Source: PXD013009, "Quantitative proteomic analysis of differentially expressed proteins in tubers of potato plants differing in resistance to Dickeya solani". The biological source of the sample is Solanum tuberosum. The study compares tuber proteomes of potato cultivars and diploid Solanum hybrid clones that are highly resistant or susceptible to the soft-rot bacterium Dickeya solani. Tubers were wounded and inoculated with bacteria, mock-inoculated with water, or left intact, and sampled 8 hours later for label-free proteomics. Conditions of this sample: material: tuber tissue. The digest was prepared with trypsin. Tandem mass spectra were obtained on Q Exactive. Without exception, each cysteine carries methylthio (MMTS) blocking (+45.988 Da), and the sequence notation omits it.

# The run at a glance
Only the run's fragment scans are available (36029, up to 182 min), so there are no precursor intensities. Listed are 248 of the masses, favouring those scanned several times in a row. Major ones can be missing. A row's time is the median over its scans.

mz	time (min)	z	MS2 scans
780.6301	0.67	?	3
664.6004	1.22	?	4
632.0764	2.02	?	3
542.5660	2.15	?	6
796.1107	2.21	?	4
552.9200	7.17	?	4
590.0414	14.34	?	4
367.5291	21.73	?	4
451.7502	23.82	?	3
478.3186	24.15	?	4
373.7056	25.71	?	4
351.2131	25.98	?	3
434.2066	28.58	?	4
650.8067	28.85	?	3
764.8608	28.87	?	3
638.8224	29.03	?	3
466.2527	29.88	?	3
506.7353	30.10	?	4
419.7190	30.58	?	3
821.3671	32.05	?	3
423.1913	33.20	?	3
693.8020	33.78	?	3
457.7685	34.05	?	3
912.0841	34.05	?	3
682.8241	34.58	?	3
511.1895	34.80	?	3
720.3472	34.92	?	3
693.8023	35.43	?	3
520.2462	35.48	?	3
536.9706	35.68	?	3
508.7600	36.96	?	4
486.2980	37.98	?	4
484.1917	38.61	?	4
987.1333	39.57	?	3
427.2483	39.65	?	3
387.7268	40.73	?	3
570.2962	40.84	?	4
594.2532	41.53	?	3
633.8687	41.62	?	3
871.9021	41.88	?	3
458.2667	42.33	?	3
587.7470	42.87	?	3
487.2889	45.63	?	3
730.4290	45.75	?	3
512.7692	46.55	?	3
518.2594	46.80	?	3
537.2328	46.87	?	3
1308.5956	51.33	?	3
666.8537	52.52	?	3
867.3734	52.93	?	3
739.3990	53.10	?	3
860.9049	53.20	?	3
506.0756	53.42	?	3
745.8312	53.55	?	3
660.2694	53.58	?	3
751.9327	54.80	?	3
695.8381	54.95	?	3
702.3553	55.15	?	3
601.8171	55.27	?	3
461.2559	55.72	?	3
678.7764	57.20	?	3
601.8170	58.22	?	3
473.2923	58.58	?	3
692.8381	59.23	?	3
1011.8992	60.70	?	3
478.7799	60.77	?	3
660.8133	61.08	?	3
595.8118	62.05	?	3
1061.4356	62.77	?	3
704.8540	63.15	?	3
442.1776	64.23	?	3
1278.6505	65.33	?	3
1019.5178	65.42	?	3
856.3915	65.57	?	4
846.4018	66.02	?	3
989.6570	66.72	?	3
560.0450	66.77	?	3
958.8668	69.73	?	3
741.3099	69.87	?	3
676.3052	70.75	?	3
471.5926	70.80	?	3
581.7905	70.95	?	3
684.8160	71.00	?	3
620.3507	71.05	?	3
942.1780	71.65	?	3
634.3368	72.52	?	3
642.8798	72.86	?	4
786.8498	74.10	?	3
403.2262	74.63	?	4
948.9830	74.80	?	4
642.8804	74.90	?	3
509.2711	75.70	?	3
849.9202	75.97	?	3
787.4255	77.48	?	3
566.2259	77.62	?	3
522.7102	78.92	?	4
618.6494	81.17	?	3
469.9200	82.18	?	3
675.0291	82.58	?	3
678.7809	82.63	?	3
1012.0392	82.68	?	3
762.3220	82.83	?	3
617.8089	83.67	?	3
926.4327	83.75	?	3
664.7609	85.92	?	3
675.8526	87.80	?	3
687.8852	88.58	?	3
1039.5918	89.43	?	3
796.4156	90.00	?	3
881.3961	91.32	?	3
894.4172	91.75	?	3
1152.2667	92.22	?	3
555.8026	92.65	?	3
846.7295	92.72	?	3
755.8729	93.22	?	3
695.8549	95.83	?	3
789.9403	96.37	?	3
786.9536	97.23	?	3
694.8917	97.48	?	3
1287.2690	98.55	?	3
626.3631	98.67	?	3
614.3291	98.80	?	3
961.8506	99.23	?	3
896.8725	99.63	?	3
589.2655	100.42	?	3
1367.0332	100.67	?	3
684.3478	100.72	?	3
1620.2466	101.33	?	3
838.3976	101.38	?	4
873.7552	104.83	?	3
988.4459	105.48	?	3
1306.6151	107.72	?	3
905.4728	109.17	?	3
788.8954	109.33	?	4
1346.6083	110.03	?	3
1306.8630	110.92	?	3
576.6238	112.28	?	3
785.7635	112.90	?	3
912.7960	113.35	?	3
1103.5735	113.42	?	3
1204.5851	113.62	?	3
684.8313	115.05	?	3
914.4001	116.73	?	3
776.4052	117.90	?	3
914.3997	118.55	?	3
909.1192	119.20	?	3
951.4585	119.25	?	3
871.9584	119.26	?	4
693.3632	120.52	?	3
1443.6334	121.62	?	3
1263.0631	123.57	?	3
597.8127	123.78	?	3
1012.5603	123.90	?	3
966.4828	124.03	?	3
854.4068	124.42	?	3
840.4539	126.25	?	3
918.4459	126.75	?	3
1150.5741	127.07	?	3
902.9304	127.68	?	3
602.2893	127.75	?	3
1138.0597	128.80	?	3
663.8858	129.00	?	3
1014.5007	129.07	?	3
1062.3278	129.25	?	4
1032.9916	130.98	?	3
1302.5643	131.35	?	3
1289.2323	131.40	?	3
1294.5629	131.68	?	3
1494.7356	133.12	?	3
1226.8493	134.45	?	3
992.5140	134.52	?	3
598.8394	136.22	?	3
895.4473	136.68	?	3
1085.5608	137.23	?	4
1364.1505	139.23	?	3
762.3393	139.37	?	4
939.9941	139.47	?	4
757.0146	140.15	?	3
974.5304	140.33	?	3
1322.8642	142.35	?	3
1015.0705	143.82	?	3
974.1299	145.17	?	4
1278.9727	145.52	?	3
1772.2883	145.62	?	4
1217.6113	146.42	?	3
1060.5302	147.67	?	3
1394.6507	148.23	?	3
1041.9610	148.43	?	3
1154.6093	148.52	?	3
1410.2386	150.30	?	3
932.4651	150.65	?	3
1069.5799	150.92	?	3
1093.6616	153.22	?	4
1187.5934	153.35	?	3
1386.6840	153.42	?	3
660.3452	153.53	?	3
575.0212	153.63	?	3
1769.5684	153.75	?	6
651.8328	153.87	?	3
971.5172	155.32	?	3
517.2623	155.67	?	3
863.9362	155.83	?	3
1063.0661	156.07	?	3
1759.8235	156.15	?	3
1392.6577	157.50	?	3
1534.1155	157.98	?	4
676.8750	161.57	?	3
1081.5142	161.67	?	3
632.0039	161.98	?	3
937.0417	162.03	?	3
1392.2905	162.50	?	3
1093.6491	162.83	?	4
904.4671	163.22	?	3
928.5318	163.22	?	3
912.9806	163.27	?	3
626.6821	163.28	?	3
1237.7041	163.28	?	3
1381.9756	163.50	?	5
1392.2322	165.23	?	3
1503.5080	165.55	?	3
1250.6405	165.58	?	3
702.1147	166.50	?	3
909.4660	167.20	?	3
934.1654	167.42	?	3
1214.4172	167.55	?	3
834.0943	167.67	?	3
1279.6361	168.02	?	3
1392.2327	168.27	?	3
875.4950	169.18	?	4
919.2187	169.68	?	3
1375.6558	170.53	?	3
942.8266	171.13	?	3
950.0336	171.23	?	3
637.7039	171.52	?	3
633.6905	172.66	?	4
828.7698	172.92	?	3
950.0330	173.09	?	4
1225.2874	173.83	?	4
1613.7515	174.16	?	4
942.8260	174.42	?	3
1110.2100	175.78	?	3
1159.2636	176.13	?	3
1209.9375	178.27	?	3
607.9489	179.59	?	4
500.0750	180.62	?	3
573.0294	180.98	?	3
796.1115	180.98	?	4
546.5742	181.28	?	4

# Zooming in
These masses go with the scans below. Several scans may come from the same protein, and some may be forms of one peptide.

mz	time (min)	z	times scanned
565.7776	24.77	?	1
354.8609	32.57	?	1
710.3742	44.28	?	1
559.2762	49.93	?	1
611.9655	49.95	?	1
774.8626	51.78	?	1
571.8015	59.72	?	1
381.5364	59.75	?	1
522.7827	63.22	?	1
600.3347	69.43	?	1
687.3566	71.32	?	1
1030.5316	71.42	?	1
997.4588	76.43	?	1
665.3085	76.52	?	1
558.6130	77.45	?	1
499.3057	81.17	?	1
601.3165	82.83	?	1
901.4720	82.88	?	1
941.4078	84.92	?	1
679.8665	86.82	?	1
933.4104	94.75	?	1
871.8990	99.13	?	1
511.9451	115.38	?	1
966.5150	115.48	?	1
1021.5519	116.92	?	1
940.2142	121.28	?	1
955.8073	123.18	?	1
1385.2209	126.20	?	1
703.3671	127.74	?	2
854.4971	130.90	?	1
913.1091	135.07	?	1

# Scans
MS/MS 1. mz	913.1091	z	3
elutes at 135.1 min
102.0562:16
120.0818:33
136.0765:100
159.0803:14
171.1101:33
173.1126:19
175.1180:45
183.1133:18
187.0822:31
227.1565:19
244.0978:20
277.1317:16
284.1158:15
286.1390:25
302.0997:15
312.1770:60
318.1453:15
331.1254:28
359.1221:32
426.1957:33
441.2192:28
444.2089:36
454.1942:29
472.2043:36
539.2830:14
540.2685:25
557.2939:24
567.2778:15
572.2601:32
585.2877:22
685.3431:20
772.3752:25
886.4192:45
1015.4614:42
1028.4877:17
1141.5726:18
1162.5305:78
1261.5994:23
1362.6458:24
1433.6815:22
Fragment matches:
102.0562: imm. E
120.0818: imm. F
136.0765: imm. Y
171.1101: b2
175.1180: y1
286.1390: int. GDL
302.0997: int. EGD
312.1770: y2
331.1254: int. ENS
359.1221: int. GEGD
441.2192: y3
444.2089: a5
454.1942: b5-18
472.2043: b5
557.2939: a6
567.2778: b6-18
572.2601: y4
585.2877: b6
685.3431: y5
772.3752: y6
886.4192: y7
1015.4614: y8
1028.4877: b11
1141.5726: b12
1162.5305: y9
1261.5994: y10
1362.6458: y11
1433.6815: y12
Peptide matches:
* IGEGDLLTGGDLYATVFENSLMEHR (0.99)
From: V-type proton ATPase catalytic subunit A (KY290_010172, A0ABQ7VX14)

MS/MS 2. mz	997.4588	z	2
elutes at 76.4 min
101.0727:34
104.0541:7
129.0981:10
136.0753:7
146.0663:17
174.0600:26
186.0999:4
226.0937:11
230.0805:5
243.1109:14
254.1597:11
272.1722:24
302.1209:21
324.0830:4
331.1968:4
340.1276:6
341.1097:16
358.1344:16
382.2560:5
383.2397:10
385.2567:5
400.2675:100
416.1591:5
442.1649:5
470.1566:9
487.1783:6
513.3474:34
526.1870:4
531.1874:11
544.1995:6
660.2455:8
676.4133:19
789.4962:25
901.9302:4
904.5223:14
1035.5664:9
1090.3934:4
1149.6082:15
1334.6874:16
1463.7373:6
Fragment matches:
104.0541: imm. M
136.0753: imm. Y
146.0663: a1
174.0600: b1
243.1109: int. QN
254.1597: int. PR
302.1209: b2
358.1344: int. QND
382.2560: y3-18
383.2397: y3-17
400.2675: y3
416.1591: b3
487.1783: int. QNDE
513.3474: y4
531.1874: b4
676.4133: y5
789.4962: y6
901.9302: y15-18(2+)
904.5223: y7
1035.5664: y8
1090.3934: b9
1149.6082: y9
1334.6874: y11
1463.7373: y12
Peptide matches:
* (ac)-MQNDEGQNMDLYIPRK (0.99)
From: 40S ribosomal protein S21 (LOC102591827, M0ZPV5)

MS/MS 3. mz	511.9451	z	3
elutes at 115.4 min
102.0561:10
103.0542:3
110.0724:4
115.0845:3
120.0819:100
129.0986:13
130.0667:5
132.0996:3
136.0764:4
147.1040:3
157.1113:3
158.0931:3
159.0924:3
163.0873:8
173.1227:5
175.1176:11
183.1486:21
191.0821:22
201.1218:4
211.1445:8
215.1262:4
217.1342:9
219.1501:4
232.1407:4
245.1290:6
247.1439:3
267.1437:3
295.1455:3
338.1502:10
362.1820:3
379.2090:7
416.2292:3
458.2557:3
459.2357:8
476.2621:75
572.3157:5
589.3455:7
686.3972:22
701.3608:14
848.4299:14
Fragment matches:
102.0561: imm. E
120.0819: imm. F
158.0931: b2(2+)
159.0924: imm. W
175.1176: y1
183.1486: int. PL-28
201.1218: int. SI
211.1445: int. PL
217.1342: int. FP-28
232.1407: y2
245.1290: int. FP
362.1820: y3-17
379.2090: y3
459.2357: b4
476.2621: y4
572.3157: b5
589.3455: y5
686.3972: y6
701.3608: b6
848.4299: b7
Peptide matches:
* KWGSIEFPLPFGR (0.99)
From: ATP citrate synthase (LOC102588828, M1BK68)

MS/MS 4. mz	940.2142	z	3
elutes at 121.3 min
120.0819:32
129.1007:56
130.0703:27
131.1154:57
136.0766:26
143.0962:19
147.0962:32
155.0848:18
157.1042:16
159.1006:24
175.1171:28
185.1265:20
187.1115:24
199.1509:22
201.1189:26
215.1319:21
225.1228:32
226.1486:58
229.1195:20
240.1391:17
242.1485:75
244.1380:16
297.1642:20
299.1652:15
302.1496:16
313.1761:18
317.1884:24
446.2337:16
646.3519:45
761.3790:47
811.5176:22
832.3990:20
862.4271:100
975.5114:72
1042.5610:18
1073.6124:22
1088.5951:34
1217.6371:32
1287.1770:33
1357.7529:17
Fragment matches:
120.0819: imm. F
129.1007: y1-18
811.5176: y7
1073.6124: y9
1357.7529: y12
Peptide matches:
* TRKPLSVELGPGILGNIFDGIQRPLK (0.60)
* something unlisted (0.40)
From: V-type proton ATPase catalytic subunit A (KY290_010172, A0ABQ7VX14), if the peptide is right

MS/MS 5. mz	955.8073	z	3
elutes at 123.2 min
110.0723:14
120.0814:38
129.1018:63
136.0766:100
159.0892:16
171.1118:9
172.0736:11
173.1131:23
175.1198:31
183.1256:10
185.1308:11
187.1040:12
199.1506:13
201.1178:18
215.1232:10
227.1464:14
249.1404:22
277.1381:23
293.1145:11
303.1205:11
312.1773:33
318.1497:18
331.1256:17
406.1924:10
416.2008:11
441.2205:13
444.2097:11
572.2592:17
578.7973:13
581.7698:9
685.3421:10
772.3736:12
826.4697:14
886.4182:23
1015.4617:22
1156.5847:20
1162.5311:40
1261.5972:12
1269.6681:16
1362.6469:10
Against scan 1, this peptide measures about 128.09 Da heavier. Shared peaks include that scan's y4, y5, y6, y7, y8, y9, y10 and y11. Moved by the same mass: scan 1's b11 to 1156.5847 (b12 here), b12 to 1269.6681 (b13 here).
Fragment matches:
110.0723: imm. H
120.0814: imm. F
136.0766: imm. Y
171.1118: int. IG
175.1198: y1
312.1773: y2
331.1256: int. ENS
441.2205: y3
444.2097: int. ENSL
572.2592: y4
578.7973: b12(2+)
581.7698: y9(2+)
685.3421: y5
772.3736: y6
826.4697: b8
886.4182: y7
1015.4617: y8
1156.5847: b12
1162.5311: y9
1261.5972: y10
1269.6681: b13
1362.6469: y11
Peptide matches:
* KIGEGDLLTGGDLYATVFENSLMEHR (0.99)
From: V-type proton ATPase catalytic subunit A (KY290_010172, A0ABQ7VX14)

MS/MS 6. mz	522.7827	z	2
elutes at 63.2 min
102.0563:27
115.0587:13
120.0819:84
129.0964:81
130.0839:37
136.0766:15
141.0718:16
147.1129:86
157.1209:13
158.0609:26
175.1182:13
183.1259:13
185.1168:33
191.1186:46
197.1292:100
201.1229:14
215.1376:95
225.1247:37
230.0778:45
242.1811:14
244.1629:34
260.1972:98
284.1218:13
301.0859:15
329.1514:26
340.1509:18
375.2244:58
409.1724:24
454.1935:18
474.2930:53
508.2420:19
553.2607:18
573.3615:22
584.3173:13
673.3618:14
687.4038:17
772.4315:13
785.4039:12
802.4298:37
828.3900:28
Fragment matches:
102.0563: a1
130.0839: y1-17
147.1129: y1
215.1376: a2
225.1247: b2-18
230.0778: int. DN
260.1972: y2
340.1509: b3-18
375.2244: y3
454.1935: b4-18
474.2930: y4
553.2607: b5-18
573.3615: y5
687.4038: y6
785.4039: y7-17
802.4298: y7
Peptide matches:
* ELDNVVDLK (0.99)
From: Calnexin homolog (KY290_020000, A0ABQ7VKW5)

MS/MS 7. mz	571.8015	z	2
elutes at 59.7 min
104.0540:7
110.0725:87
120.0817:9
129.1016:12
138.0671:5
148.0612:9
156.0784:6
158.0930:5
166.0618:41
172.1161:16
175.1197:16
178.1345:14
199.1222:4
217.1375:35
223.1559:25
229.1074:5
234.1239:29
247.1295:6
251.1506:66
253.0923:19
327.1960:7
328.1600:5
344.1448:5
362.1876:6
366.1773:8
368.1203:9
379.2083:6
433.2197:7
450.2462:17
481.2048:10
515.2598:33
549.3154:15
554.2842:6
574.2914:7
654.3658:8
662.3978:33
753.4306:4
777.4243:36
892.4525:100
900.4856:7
Fragment matches:
110.0725: imm. H
120.0817: imm. F
158.0930: y1-17
175.1197: y1
223.1559: a2
251.1506: b2
253.0923: int. HD
344.1448: int. DDL
366.1773: b3
368.1203: int. HDD
379.2083: y3
433.2197: y4-17
450.2462: y4
481.2048: b4
515.2598: y9(2+)
549.3154: y5
662.3978: y6
777.4243: y7
892.4525: y8
Peptide matches:
* LHDDLVAGFR (0.99)
From: V-type proton ATPase catalytic subunit A (KY290_010172, A0ABQ7VX14)

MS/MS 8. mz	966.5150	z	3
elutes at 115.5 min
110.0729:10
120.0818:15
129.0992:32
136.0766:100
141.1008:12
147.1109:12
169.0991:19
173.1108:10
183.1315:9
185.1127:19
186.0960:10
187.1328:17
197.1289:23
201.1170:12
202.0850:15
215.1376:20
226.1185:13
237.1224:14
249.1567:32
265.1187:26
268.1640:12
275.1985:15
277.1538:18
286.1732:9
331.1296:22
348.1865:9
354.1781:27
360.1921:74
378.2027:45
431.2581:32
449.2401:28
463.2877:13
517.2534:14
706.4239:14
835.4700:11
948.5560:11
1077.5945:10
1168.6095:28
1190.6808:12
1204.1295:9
Fragment matches:
120.0818: imm. F
136.0766: imm. Y
141.1008: int. AP-28
147.1109: y1
169.0991: int. AP
197.1289: b2-18
215.1376: b2
226.1185: int. PAG
237.1224: int. TY-28
265.1187: int. TY
277.1538: int. YI
354.1781: int. PAGQ
360.1921: b3-18
378.2027: b3
449.2401: int. TYIA
706.4239: y6
835.4700: y7
948.5560: y8
1077.5945: y9
1168.6095: y21(2+)
1190.6808: y10
1204.1295: y22(2+)
Peptide matches:
* ITYIAPAGQYSLNDTVLELEFQGVKK (0.90)
From: V-type proton ATPase catalytic subunit A (KY290_010172, A0ABQ7VX14)

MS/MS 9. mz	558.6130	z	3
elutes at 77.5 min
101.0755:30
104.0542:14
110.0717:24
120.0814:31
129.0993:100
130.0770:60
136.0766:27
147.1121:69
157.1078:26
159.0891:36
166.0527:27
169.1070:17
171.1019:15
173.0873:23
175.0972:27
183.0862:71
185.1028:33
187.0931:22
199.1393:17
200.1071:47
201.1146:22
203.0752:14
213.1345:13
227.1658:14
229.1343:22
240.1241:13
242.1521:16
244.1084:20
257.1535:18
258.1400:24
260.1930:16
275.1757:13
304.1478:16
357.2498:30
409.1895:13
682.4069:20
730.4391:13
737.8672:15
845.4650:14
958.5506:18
Fragment matches:
147.1121: y1
159.0891: imm. W
275.1757: y2
730.4391: y5
737.8672: y13(2+)
845.4650: y6
958.5506: y7
Peptide matches:
* AQGDADSALDRLWQK (0.90)
From: 40S ribosomal protein S21 (LOC102591827, M0ZPV5)

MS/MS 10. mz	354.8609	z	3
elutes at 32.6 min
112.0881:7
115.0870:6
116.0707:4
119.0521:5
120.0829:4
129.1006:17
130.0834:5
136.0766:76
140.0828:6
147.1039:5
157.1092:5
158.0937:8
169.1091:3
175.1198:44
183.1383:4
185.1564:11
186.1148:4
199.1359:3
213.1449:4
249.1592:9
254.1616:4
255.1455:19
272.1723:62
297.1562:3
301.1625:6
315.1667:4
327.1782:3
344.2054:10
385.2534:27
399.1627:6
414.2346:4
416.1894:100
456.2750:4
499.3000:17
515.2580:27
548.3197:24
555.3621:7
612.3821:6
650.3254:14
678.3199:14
Fragment matches:
112.0881: imm. R-17
136.0766: imm. Y
157.1092: y1-18
158.0937: y1-17
175.1198: y1
254.1616: y2-18
255.1455: y2-17
272.1723: y2
301.1625: b3
385.2534: y3
399.1627: b4-17
416.1894: b4
515.2580: b5
548.3197: y4
650.3254: a6
678.3199: b6
Peptide matches:
* RSGDVYIPR (0.99)
From: V-type proton ATPase catalytic subunit A (KY290_010172, A0ABQ7VX14)

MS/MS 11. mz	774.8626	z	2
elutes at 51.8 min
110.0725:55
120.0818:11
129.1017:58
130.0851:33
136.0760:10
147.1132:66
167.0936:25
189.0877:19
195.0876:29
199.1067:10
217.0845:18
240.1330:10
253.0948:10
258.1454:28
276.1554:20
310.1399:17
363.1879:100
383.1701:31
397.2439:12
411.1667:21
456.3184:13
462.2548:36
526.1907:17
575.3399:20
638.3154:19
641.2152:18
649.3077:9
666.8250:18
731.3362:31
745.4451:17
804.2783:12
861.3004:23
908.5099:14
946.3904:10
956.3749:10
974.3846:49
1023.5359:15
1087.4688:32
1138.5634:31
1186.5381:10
Fragment matches:
110.0725: imm. H
129.1017: y1-18
130.0851: y1-17
136.0760: imm. Y
147.1132: y1
167.0936: int. GH-28
189.0877: a2
195.0876: int. GH
217.0845: b2
253.0948: int. HD
258.1454: y2-18
276.1554: y2
363.1879: y3
383.1701: a4
411.1667: b4
462.2548: y4
526.1907: b5
575.3399: y5
638.3154: y11(2+)
641.2152: b6
666.8250: y12(2+)
745.4451: y7
804.2783: b7
861.3004: b8
908.5099: y8
946.3904: a9
956.3749: b9-18
974.3846: b9
1023.5359: y9
1087.4688: b10
1138.5634: y10
1186.5381: b11
Peptide matches:
* SEGHDDYGLLVSEK (0.99)
From: Calnexin homolog (KY290_020000, A0ABQ7VKW5)

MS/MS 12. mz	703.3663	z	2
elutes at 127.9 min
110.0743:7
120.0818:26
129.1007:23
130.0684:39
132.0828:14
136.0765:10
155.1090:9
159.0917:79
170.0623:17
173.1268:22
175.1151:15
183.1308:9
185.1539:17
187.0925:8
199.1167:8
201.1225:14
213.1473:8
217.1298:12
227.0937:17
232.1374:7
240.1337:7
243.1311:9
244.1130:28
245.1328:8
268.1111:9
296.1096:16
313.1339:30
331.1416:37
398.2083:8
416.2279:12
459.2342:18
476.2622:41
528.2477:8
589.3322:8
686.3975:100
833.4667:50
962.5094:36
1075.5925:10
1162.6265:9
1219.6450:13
Against scan 3, this peptide measures about 128.10 Da lighter. Recurring here: scan 3's y2, y4 and y6. Moved by the same mass: that scan's b4 to 331.1416 (b3 here).
Fragment matches:
120.0818: imm. F
159.0917: imm. W
173.1268: int. SI-28
201.1225: int. SI
232.1374: y2
331.1416: b3
459.2342: y4-17
476.2622: y4
686.3975: y6
833.4667: y7
962.5094: y8
1075.5925: y9
1162.6265: y10
1219.6450: y11
Peptide matches:
* WGSIEFPLPFGR (0.99)
From: ATP citrate synthase (LOC102588828, M1BK68)

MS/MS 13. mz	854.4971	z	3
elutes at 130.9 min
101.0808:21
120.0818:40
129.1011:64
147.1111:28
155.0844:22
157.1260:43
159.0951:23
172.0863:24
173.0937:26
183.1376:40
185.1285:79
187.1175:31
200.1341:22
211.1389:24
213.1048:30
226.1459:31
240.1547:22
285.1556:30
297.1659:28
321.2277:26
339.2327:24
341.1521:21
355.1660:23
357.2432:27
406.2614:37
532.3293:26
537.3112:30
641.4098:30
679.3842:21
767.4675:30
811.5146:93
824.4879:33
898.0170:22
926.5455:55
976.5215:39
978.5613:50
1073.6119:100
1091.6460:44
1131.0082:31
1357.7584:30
Fragment matches:
120.0818: imm. F
129.1011: y1-18
147.1111: y1
285.1556: int. LGN
321.2277: b3-18
406.2614: y7(2+)
537.3112: y9(2+)
641.4098: y5
679.3842: y12(2+)
767.4675: b7
811.5146: y7
824.4879: b8
898.0170: y17(2+)
926.5455: y8
978.5613: b10
1073.6119: y9
1091.6460: b11
1357.7584: y12
Peptide matches:
* KPLSVELGPGILGNIFDGIQRPLK (0.99)
From: V-type proton ATPase catalytic subunit A (KY290_010172, A0ABQ7VX14)

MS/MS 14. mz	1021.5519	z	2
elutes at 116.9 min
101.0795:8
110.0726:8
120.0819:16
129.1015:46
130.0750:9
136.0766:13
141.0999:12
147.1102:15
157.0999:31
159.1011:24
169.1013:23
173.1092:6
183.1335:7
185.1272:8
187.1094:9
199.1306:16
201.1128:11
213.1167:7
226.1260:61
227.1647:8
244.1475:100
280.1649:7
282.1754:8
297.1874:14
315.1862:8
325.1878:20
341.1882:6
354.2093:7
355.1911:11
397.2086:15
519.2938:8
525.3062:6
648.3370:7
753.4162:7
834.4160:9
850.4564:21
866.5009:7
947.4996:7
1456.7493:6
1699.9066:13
Fragment matches:
120.0819: imm. F
129.1015: a2
157.0999: b2
325.1878: b4-18
397.2086: int. PALD
519.2938: y4
525.3062: int. PALDK
648.3370: y5
834.4160: y6
850.4564: y14(2+)
947.4996: y7
1699.9066: y14
Peptide matches:
* GVSVPALDKDILWEFQPK (0.90)
From: V-type proton ATPase catalytic subunit A (KY290_010172, A0ABQ7VX14)

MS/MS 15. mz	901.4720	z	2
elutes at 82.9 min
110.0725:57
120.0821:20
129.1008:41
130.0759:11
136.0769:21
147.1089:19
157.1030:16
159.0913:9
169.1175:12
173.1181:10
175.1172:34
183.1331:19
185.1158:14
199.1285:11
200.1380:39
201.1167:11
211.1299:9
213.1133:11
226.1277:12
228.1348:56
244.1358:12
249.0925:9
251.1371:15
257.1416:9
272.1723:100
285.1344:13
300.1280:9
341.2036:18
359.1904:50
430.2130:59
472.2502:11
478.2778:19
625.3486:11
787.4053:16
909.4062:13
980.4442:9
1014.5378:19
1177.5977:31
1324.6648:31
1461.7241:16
Fragment matches:
110.0725: imm. H
120.0821: imm. F
136.0769: imm. Y
175.1172: y1
200.1380: a2
228.1348: b2
257.1416: int. HF-28
285.1344: int. HF
478.2778: b4
625.3486: b5
787.4053: y7
1014.5378: y9
1177.5977: y10
1324.6648: y11
1461.7241: y12
Peptide matches:
* NIIHFYNLANQAVER (0.99)
From: V-type proton ATPase catalytic subunit A (KY290_010172, A0ABQ7VX14)

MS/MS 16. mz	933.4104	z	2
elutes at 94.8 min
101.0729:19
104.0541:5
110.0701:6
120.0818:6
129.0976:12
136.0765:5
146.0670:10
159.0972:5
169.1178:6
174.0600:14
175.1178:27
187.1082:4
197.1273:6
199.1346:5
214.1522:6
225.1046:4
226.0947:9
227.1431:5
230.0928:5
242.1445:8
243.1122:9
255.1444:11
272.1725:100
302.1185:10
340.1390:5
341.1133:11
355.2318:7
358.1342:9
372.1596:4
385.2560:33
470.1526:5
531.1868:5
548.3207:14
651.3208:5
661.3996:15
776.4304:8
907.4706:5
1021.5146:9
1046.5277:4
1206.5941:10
Relative to scan 2, the neutral mass is about 128.10 Da lighter. Recurring here: that scan's b1, b2 and b4. Shifted by that mass: that scan's y3 to 272.1725 (y2 here), y4 to 385.2560 (y3 here), y5 to 548.3207 (y4 here), y6 to 661.3996 (y5 here), y7 to 776.4304 (y6 here).
Fragment matches:
104.0541: imm. M
136.0765: imm. Y
174.0600: b1
175.1178: y1
255.1444: y2-17
272.1725: y2
302.1185: b2
358.1342: int. QND
385.2560: y3
531.1868: b4
548.3207: y4
661.3996: y5
776.4304: y6
907.4706: y7
1021.5146: y8
1206.5941: y10
Peptide matches:
* (ac)-MQNDEGQNMDLYIPR (0.99)
From: 40S ribosomal protein S21 (LOC102591827, M0ZPV5)

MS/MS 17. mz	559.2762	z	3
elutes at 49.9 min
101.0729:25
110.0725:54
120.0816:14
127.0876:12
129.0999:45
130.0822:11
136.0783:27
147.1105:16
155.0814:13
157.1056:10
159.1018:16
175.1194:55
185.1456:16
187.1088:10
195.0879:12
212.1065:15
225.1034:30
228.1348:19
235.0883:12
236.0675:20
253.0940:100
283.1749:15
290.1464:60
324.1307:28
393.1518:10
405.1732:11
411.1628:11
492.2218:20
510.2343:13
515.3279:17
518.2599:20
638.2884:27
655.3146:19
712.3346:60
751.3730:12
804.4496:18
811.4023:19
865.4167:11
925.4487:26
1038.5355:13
Fragment matches:
110.0725: imm. H
175.1194: y1
187.1088: int. SV
195.0879: int. GH
228.1348: int. VQ
253.0940: b2
290.1464: y2
324.1307: b3
393.1518: b4-18
405.1732: y3
411.1628: b4
492.2218: b5-18
510.2343: b5
518.2599: y4
638.2884: b6
655.3146: y5
712.3346: y6
751.3730: b7
811.4023: y7
865.4167: b8
925.4487: y8
1038.5355: y9
Peptide matches:
* DHASVQLNVGHLDDR (0.99)
From: a variant or close relative of 40S ribosomal protein S21 (LOC102591827, M0ZPV5)

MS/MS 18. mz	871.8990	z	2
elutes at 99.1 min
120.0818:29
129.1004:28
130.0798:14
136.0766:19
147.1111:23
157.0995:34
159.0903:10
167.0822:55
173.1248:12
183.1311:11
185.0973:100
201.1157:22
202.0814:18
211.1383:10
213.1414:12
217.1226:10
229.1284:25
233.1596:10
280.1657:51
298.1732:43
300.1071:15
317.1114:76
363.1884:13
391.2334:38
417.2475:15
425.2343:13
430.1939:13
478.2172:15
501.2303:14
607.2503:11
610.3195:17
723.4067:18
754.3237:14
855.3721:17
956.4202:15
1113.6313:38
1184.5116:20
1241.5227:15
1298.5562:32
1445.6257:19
Fragment matches:
120.0818: imm. F
129.1004: y1-18
147.1111: y1
157.0995: a2
167.0822: b2-18
280.1657: b3-18
298.1732: b3
363.1884: y3
478.2172: y4
607.2503: y5
754.3237: y6
855.3721: y7
956.4202: y8
1184.5116: y10
1241.5227: y11
1298.5562: y12
1445.6257: y13
Peptide matches:
* PSIFGGPMTTFEDSEK (0.99)
From: V-type proton ATPase catalytic subunit A (KY290_010172, A0ABQ7VX14)
Looks chimeric with: SNDLAQPLVDANIPFK (2+, m/z 871.46): b2 202.0814, b3 317.1114, y3 391.2334, b4 430.1939, b5 501.2303, y10 1113.6313

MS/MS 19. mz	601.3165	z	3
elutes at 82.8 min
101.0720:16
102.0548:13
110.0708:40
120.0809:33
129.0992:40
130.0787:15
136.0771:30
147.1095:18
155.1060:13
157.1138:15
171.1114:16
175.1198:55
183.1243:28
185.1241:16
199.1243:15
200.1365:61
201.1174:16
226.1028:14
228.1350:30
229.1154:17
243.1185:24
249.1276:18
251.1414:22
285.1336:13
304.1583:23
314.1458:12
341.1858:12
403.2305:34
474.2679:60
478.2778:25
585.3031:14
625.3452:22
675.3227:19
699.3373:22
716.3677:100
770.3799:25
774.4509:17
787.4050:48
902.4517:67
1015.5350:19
Same neutral mass as scan 15, at another charge and at about the same time. Shared peaks include scan 15's b2, b4, b5, y1 and y7.
Fragment matches:
101.0720: imm. Q
102.0548: imm. E
110.0708: imm. H
120.0809: imm. F
136.0771: imm. Y
171.1114: int. AV
175.1198: y1
200.1365: a2
228.1350: b2
285.1336: int. HF
304.1583: y2
314.1458: int. ANQ
403.2305: y3
474.2679: y4
478.2778: b4
585.3031: y5-17
625.3452: b5
699.3373: y6-17
716.3677: y6
770.3799: y7-17
787.4050: y7
902.4517: b7
1015.5350: b8
Peptide matches:
* NIIHFYNLANQAVER (0.99)
From: V-type proton ATPase catalytic subunit A (KY290_010172, A0ABQ7VX14)

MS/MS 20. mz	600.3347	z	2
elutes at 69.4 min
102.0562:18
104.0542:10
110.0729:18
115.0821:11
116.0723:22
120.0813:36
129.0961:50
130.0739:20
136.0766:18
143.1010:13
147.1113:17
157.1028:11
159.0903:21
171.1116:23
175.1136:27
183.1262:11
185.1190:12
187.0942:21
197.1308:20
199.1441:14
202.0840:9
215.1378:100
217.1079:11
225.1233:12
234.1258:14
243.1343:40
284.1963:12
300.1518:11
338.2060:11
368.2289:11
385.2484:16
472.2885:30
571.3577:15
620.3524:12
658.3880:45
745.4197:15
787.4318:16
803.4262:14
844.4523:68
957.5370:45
Fragment matches:
102.0562: a1
171.1116: int. LG
215.1378: a2
225.1233: b2-18
243.1343: b2
284.1963: int. ILG
338.2060: b3-18
368.2289: y3-17
472.2885: y4
571.3577: y5
658.3880: y6
787.4318: y7
844.4523: y8
957.5370: y9
Peptide matches:
* EILGESVSPLR (0.99)
From: Arf-GAP domain-containing protein (KY290_011358, A0ABQ7W0D2)

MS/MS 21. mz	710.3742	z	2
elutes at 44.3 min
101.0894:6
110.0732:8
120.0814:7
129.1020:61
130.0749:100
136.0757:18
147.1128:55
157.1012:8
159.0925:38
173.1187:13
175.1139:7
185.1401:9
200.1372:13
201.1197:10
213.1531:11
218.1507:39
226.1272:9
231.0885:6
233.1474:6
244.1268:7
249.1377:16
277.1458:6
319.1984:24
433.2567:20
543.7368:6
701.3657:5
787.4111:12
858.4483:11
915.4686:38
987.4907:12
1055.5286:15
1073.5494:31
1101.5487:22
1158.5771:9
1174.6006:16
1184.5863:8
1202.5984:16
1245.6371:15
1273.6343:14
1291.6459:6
Fragment matches:
129.1020: y1-18
136.0757: imm. Y
147.1128: y1
159.0925: imm. W
218.1507: y2
319.1984: y3
433.2567: b3
701.3657: precursor-18(2+)
787.4111: b6
858.4483: b7
915.4686: b8
987.4907: y9
1073.5494: a9
1101.5487: b9
1174.6006: a10
1184.5863: b10-18
1202.5984: b10
1245.6371: a11
1273.6343: b11
Peptide matches:
* YLRPQEAGWTAK (0.99)
From: Calnexin homolog (KY290_020000, A0ABQ7VKW5)

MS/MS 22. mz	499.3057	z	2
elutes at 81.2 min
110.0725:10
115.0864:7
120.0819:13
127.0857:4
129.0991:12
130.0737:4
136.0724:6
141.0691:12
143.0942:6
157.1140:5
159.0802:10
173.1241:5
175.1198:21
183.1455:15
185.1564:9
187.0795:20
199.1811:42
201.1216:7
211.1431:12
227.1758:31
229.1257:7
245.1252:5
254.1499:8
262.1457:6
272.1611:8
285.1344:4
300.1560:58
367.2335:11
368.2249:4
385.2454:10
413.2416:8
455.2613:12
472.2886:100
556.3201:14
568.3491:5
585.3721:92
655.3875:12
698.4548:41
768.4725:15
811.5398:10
Fragment matches:
175.1198: y1
199.1811: int. LI-28
201.1216: int. IS
211.1431: int. LP
227.1758: int. LI
245.1252: y2-17
272.1611: a3
300.1560: b3
385.2454: a4
413.2416: b4
455.2613: y4-17
472.2886: y4
568.3491: y5-17
585.3721: y5
698.4548: y6
811.5398: y7
Peptide matches:
* ADLILPISR (0.99)
From: Peptide N-acetyl-beta-D-glucosaminyl asparaginase amidase A N-terminal domain-containing protein (KY290_011709, A0ABQ7W442)

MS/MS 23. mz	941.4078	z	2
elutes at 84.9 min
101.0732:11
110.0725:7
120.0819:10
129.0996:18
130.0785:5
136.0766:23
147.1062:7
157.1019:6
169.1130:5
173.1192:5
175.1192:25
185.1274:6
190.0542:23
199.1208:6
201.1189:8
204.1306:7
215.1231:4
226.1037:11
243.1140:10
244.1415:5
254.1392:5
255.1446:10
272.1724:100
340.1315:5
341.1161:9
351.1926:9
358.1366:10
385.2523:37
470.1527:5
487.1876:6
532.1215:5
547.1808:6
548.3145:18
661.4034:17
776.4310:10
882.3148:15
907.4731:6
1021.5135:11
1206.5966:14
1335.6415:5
Against scan 16, the neutral mass is about 15.99 Da heavier. Shared peaks include scan 16's y2, y3, y4, y5, y6, y7, y8 and y10. Moved by the same mass: that scan's b1 to 190.0542, b4 to 547.1808.
Fragment matches:
136.0766: imm. Y
175.1192: y1
190.0542: b1
255.1446: y2-17
272.1724: y2
358.1366: int. QND
385.2523: y3
547.1808: b4
548.3145: y4
661.4034: y5
776.4310: y6
907.4731: y7
1021.5135: y8
1206.5966: y10
1335.6415: y11
Peptide matches:
* (ac)-M(ox)QNDEGQNMDLYIPR (0.99)
From: 40S ribosomal protein S21 (LOC102591827, M0ZPV5)

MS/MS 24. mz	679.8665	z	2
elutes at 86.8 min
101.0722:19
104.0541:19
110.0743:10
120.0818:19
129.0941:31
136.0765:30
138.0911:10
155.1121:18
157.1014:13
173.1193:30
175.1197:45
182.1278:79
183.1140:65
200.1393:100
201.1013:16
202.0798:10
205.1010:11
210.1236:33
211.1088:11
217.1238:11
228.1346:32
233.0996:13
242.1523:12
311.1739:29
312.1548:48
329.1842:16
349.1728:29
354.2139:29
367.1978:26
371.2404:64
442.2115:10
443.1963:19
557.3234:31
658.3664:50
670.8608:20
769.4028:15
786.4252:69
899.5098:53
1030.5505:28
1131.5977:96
Fragment matches:
101.0722: a1
104.0541: imm. M
175.1197: y1
200.1393: a2
210.1236: b2-18
211.1088: b2-17
228.1346: b2
242.1523: int. LQ
311.1739: b3-18
312.1548: b3-17
329.1842: b3
354.2139: y3-17
371.2404: y3
442.2115: b4-18
443.1963: b4-17
557.3234: y4
658.3664: y5
670.8608: precursor-18(2+)
769.4028: y6-17
786.4252: y6
899.5098: y7
1030.5505: y8
1131.5977: y9
Peptide matches:
* QVTMLQTWPVR (0.99)
From: V-type proton ATPase catalytic subunit A (KY290_010172, A0ABQ7VX14)

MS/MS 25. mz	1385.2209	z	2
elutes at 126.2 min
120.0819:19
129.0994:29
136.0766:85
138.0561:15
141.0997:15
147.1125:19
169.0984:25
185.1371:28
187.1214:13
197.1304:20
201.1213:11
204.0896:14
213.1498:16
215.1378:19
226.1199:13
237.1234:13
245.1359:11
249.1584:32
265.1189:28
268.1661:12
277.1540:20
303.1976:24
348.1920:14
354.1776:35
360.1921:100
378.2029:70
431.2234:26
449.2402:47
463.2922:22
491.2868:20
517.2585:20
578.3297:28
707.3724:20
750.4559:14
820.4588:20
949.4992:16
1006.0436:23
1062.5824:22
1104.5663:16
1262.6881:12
Compared with scan 8, this peptide measures about 128.10 Da lighter. The peaks in common include scan 8's b2, b3 and y1. Shifted by that mass: that scan's y6 to 578.3297 (y5 here), y7 to 707.3724 (y6 here), y8 to 820.4588 (y7 here), y9 to 949.4992 (y8 here), y10 to 1062.5824 (y9 here).
Fragment matches:
120.0819: imm. F
136.0766: imm. Y
147.1125: y1
169.0984: int. AP
197.1304: b2-18
201.1213: int. SL
215.1378: b2
226.1199: int. PAG
237.1234: int. TY-28
249.1584: int. YI-28
265.1189: int. TY
277.1540: int. YI
348.1920: int. YIA
354.1776: int. PAGQ
360.1921: b3-18
378.2029: b3
449.2402: int. TYIA
463.2922: a4
491.2868: b4
578.3297: y5
707.3724: y6
820.4588: y7
949.4992: y8
1062.5824: y9
1104.5663: y20(2+)
1262.6881: y11
Peptide matches:
* ITYIAPAGQYSLNDTVLELEFQGVK (0.99)
From: V-type proton ATPase catalytic subunit A (KY290_010172, A0ABQ7VX14)

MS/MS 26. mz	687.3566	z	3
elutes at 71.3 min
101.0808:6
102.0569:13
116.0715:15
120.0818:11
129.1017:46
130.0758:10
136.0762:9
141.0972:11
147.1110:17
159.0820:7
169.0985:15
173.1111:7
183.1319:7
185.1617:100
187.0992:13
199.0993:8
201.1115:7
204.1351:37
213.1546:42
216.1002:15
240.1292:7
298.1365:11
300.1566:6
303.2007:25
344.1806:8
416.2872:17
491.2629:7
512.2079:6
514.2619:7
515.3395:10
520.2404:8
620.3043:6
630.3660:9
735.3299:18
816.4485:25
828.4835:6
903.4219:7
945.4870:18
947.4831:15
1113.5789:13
Fragment matches:
120.0818: imm. F
129.1017: y1-18
147.1110: y1
169.0985: int. PA
185.1617: a2
204.1351: y2
216.1002: int. SQ
303.2007: y3
416.2872: y4
491.2629: int. SQKF
514.2619: b9-17(2+)
520.2404: int. KFED
816.4485: y8
945.4870: y9
947.4831: b8
1113.5789: y11
Peptide matches:
* LVSQKFEDPAEGEDVLVGK (0.90)
From: V-type proton ATPase catalytic subunit A (KY290_010172, A0ABQ7VX14)

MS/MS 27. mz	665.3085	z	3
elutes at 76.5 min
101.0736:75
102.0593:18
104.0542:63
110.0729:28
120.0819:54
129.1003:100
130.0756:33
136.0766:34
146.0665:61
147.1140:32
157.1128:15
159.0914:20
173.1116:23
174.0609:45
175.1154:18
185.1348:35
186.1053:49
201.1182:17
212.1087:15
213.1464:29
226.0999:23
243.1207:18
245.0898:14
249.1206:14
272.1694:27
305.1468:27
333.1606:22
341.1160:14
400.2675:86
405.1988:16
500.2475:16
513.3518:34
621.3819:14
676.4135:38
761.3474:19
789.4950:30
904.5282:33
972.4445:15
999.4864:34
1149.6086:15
Same neutral mass as scan 2, at another charge and at about the same time. The peaks in common include that scan's b1, y3, y4, y5, y6, y7 and y9.
Fragment matches:
104.0542: imm. M
136.0766: imm. Y
147.1140: y1
174.0609: b1
400.2675: y3
513.3518: y4
676.4135: y5
789.4950: y6
904.5282: y7
1149.6086: y9
Peptide matches:
* (ac)-MQNDEGQNMDLYIPRK (0.99)
From: 40S ribosomal protein S21 (LOC102591827, M0ZPV5)

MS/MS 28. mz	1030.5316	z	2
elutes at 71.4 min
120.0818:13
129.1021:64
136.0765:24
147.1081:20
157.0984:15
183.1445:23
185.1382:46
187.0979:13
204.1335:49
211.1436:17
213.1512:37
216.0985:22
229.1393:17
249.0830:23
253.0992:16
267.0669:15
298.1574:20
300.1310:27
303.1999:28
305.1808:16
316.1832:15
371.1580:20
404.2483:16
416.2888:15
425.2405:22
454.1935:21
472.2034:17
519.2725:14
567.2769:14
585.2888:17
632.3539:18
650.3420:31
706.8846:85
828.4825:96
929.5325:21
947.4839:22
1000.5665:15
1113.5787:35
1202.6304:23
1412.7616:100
The same neutral mass as scan 26, in a different charge state and at about the same time. Recurring here: scan 26's b8, y2, y3, y4 and y11.
Fragment matches:
120.0818: imm. F
129.1021: y1-18
204.1335: y2
303.1999: y3
416.2888: y4
947.4839: b8
1113.5787: y11
Peptide matches:
* LVSQKFEDPAEGEDVLVGK (0.60)
* something unlisted (0.40)
From: V-type proton ATPase catalytic subunit A (KY290_010172, A0ABQ7VX14), if the peptide is right

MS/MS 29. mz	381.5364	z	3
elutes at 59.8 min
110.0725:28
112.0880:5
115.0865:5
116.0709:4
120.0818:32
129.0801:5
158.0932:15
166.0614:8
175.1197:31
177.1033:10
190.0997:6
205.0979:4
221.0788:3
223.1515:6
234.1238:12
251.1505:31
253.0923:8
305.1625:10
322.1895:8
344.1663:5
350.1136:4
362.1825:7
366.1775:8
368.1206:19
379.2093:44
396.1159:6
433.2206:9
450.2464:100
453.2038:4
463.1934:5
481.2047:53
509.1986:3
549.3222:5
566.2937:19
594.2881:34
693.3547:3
The same neutral mass as scan 7, at another charge and at about the same time. The peaks in common include that scan's b2, b3, b4, y1, y3 and y4.
Fragment matches:
110.0725: imm. H
112.0880: imm. R-17
120.0818: imm. F
158.0932: y1-17
175.1197: y1
177.1033: int. GF-28
205.0979: int. GF
251.1505: b2
253.0923: int. HD
305.1625: y2-17
322.1895: y2
362.1825: y3-17
366.1775: b3
368.1206: int. HDD
379.2093: y3
433.2206: y4-17
450.2464: y4
463.1934: b4-18
481.2047: b4
566.2937: a5
594.2881: b5
693.3547: b6
Peptide matches:
* LHDDLVAGFR (0.99)
From: V-type proton ATPase catalytic subunit A (KY290_010172, A0ABQ7VX14)

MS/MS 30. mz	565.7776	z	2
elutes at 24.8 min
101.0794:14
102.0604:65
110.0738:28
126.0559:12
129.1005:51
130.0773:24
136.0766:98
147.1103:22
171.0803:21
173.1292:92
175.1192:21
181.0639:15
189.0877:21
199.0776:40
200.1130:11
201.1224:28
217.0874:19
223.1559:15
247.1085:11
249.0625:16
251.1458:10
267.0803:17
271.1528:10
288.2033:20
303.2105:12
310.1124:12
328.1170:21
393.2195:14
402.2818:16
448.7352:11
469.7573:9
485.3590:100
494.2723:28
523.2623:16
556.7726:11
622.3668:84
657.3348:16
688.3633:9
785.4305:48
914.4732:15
Fragment matches:
129.1005: y1-18
136.0766: imm. Y
147.1103: y1
189.0877: a2
303.2105: y2
328.1170: b3-18
393.2195: y6(2+)
402.2818: y3
448.7352: y7-18(2+)
556.7726: precursor-18(2+)
622.3668: y5
785.4305: y6
914.4732: y7
Peptide matches:
* ESEYGYVRK (0.99)
From: V-type proton ATPase catalytic subunit A (KY290_010172, A0ABQ7VX14)

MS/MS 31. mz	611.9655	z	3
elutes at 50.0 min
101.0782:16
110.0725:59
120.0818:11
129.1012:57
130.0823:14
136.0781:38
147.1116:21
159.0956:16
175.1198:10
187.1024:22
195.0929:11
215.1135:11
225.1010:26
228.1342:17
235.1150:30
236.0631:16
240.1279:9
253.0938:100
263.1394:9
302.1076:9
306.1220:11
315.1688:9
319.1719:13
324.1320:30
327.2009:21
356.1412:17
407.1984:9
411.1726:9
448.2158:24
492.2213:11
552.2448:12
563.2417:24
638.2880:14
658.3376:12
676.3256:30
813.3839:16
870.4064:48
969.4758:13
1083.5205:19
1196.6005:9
Fragment matches:
110.0725: imm. H
175.1198: y1
215.1135: y2-17
225.1010: a2
228.1342: int. VQ
253.0938: b2
306.1220: b3-18
315.1688: int. SVQ
319.1719: y3
324.1320: b3
327.2009: int. LNV
407.1984: y7(2+)
448.2158: y4
492.2213: b5-18
563.2417: y5
638.2880: b6
676.3256: y6
813.3839: y7
870.4064: y8
969.4758: y9
1083.5205: y10
1196.6005: y11
Peptide matches:
* DHASVQLNVGHLDESGR (0.99)
From: 40S ribosomal protein S21 (LOC102591827, M0ZPV5)

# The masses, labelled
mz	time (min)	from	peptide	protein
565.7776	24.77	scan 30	ESEYGYVRK	V-type proton ATPase catalytic subunit A (A0ABQ7VX14)
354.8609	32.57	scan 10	RSGDVYIPR	V-type proton ATPase catalytic subunit A (A0ABQ7VX14)
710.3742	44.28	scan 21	YLRPQEAGWTAK	Calnexin homolog (A0ABQ7VKW5)
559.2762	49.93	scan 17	DHASVQLNVGHLDDR	a variant or close relative of 40S ribosomal protein S21 (M0ZPV5)
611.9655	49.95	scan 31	DHASVQLNVGHLDESGR	40S ribosomal protein S21 (M0ZPV5)
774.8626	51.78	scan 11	SEGHDDYGLLVSEK	Calnexin homolog (A0ABQ7VKW5)
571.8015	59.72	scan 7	LHDDLVAGFR	V-type proton ATPase catalytic subunit A (A0ABQ7VX14)
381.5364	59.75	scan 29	LHDDLVAGFR	V-type proton ATPase catalytic subunit A (A0ABQ7VX14)
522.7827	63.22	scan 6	ELDNVVDLK	Calnexin homolog (A0ABQ7VKW5)
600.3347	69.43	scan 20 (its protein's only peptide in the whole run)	EILGESVSPLR	Arf-GAP domain-containing protein (A0ABQ7W0D2) (rests on one peptide)
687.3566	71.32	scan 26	LVSQKFEDPAEGEDVLVGK	V-type proton ATPase catalytic subunit A (A0ABQ7VX14)
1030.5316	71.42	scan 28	LVSQKFEDPAEGEDVLVGK (uncertain)	V-type proton ATPase catalytic subunit A (A0ABQ7VX14), if the peptide is right
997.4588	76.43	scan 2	(ac)-MQNDEGQNMDLYIPRK	40S ribosomal protein S21 (M0ZPV5)
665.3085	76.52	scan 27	(ac)-MQNDEGQNMDLYIPRK	40S ribosomal protein S21 (M0ZPV5)
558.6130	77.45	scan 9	AQGDADSALDRLWQK	40S ribosomal protein S21 (M0ZPV5)
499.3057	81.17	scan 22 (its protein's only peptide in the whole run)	ADLILPISR	Peptide N-acetyl-beta-D-glucosaminyl asparaginase amidase A N-terminal domain-containing protein (A0ABQ7W442) (rests on one peptide)
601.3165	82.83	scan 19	NIIHFYNLANQAVER	V-type proton ATPase catalytic subunit A (A0ABQ7VX14)
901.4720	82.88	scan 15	NIIHFYNLANQAVER	V-type proton ATPase catalytic subunit A (A0ABQ7VX14)
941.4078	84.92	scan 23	(ac)-M(ox)QNDEGQNMDLYIPR	40S ribosomal protein S21 (M0ZPV5)
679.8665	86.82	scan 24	QVTMLQTWPVR	V-type proton ATPase catalytic subunit A (A0ABQ7VX14)
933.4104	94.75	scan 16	(ac)-MQNDEGQNMDLYIPR	40S ribosomal protein S21 (M0ZPV5)
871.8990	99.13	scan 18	PSIFGGPMTTFEDSEK	V-type proton ATPase catalytic subunit A (A0ABQ7VX14)
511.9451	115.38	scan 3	KWGSIEFPLPFGR	ATP citrate synthase (M1BK68)
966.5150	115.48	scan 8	ITYIAPAGQYSLNDTVLELEFQGVKK	V-type proton ATPase catalytic subunit A (A0ABQ7VX14)
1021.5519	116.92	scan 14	GVSVPALDKDILWEFQPK	V-type proton ATPase catalytic subunit A (A0ABQ7VX14)
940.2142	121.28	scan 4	TRKPLSVELGPGILGNIFDGIQRPLK (uncertain)	V-type proton ATPase catalytic subunit A (A0ABQ7VX14), if the peptide is right
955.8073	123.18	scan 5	KIGEGDLLTGGDLYATVFENSLMEHR	V-type proton ATPase catalytic subunit A (A0ABQ7VX14)
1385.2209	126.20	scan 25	ITYIAPAGQYSLNDTVLELEFQGVK	V-type proton ATPase catalytic subunit A (A0ABQ7VX14)
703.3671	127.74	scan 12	WGSIEFPLPFGR	ATP citrate synthase (M1BK68)
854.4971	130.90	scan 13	KPLSVELGPGILGNIFDGIQRPLK	V-type proton ATPase catalytic subunit A (A0ABQ7VX14)
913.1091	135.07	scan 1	IGEGDLLTGGDLYATVFENSLMEHR	V-type proton ATPase catalytic subunit A (A0ABQ7VX14)

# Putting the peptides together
- Scans 1, 5, 7, 8, 10, 13, 14, 15, 18, 19, 24, 25, 26, 29 and 30: 13 peptides of V-type proton ATPase catalytic subunit A (KY290_010172, A0ABQ7VX14). These scans cover residues 2-26, 87-110, 115-167, 178-214, 546-560, 585-603 and 607-616 of its 623 residues. Scans 4 and 28 may belong here too.
- Scans 2, 9, 16, 17, 23, 27 and 31: 5 peptides of 40S ribosomal protein S21 (LOC102591827, M0ZPV5) or of its close relatives.
- Scans 3 and 12: 2 peptides of ATP citrate synthase (LOC102588828, M1BK68). These scans cover residues 229-241 of its 423 residues.
- Scans 6, 11 and 21: 3 peptides of Calnexin homolog (KY290_020000, A0ABQ7VKW5). These scans cover residues 62-75, 84-92 and 117-128 of its 538 residues.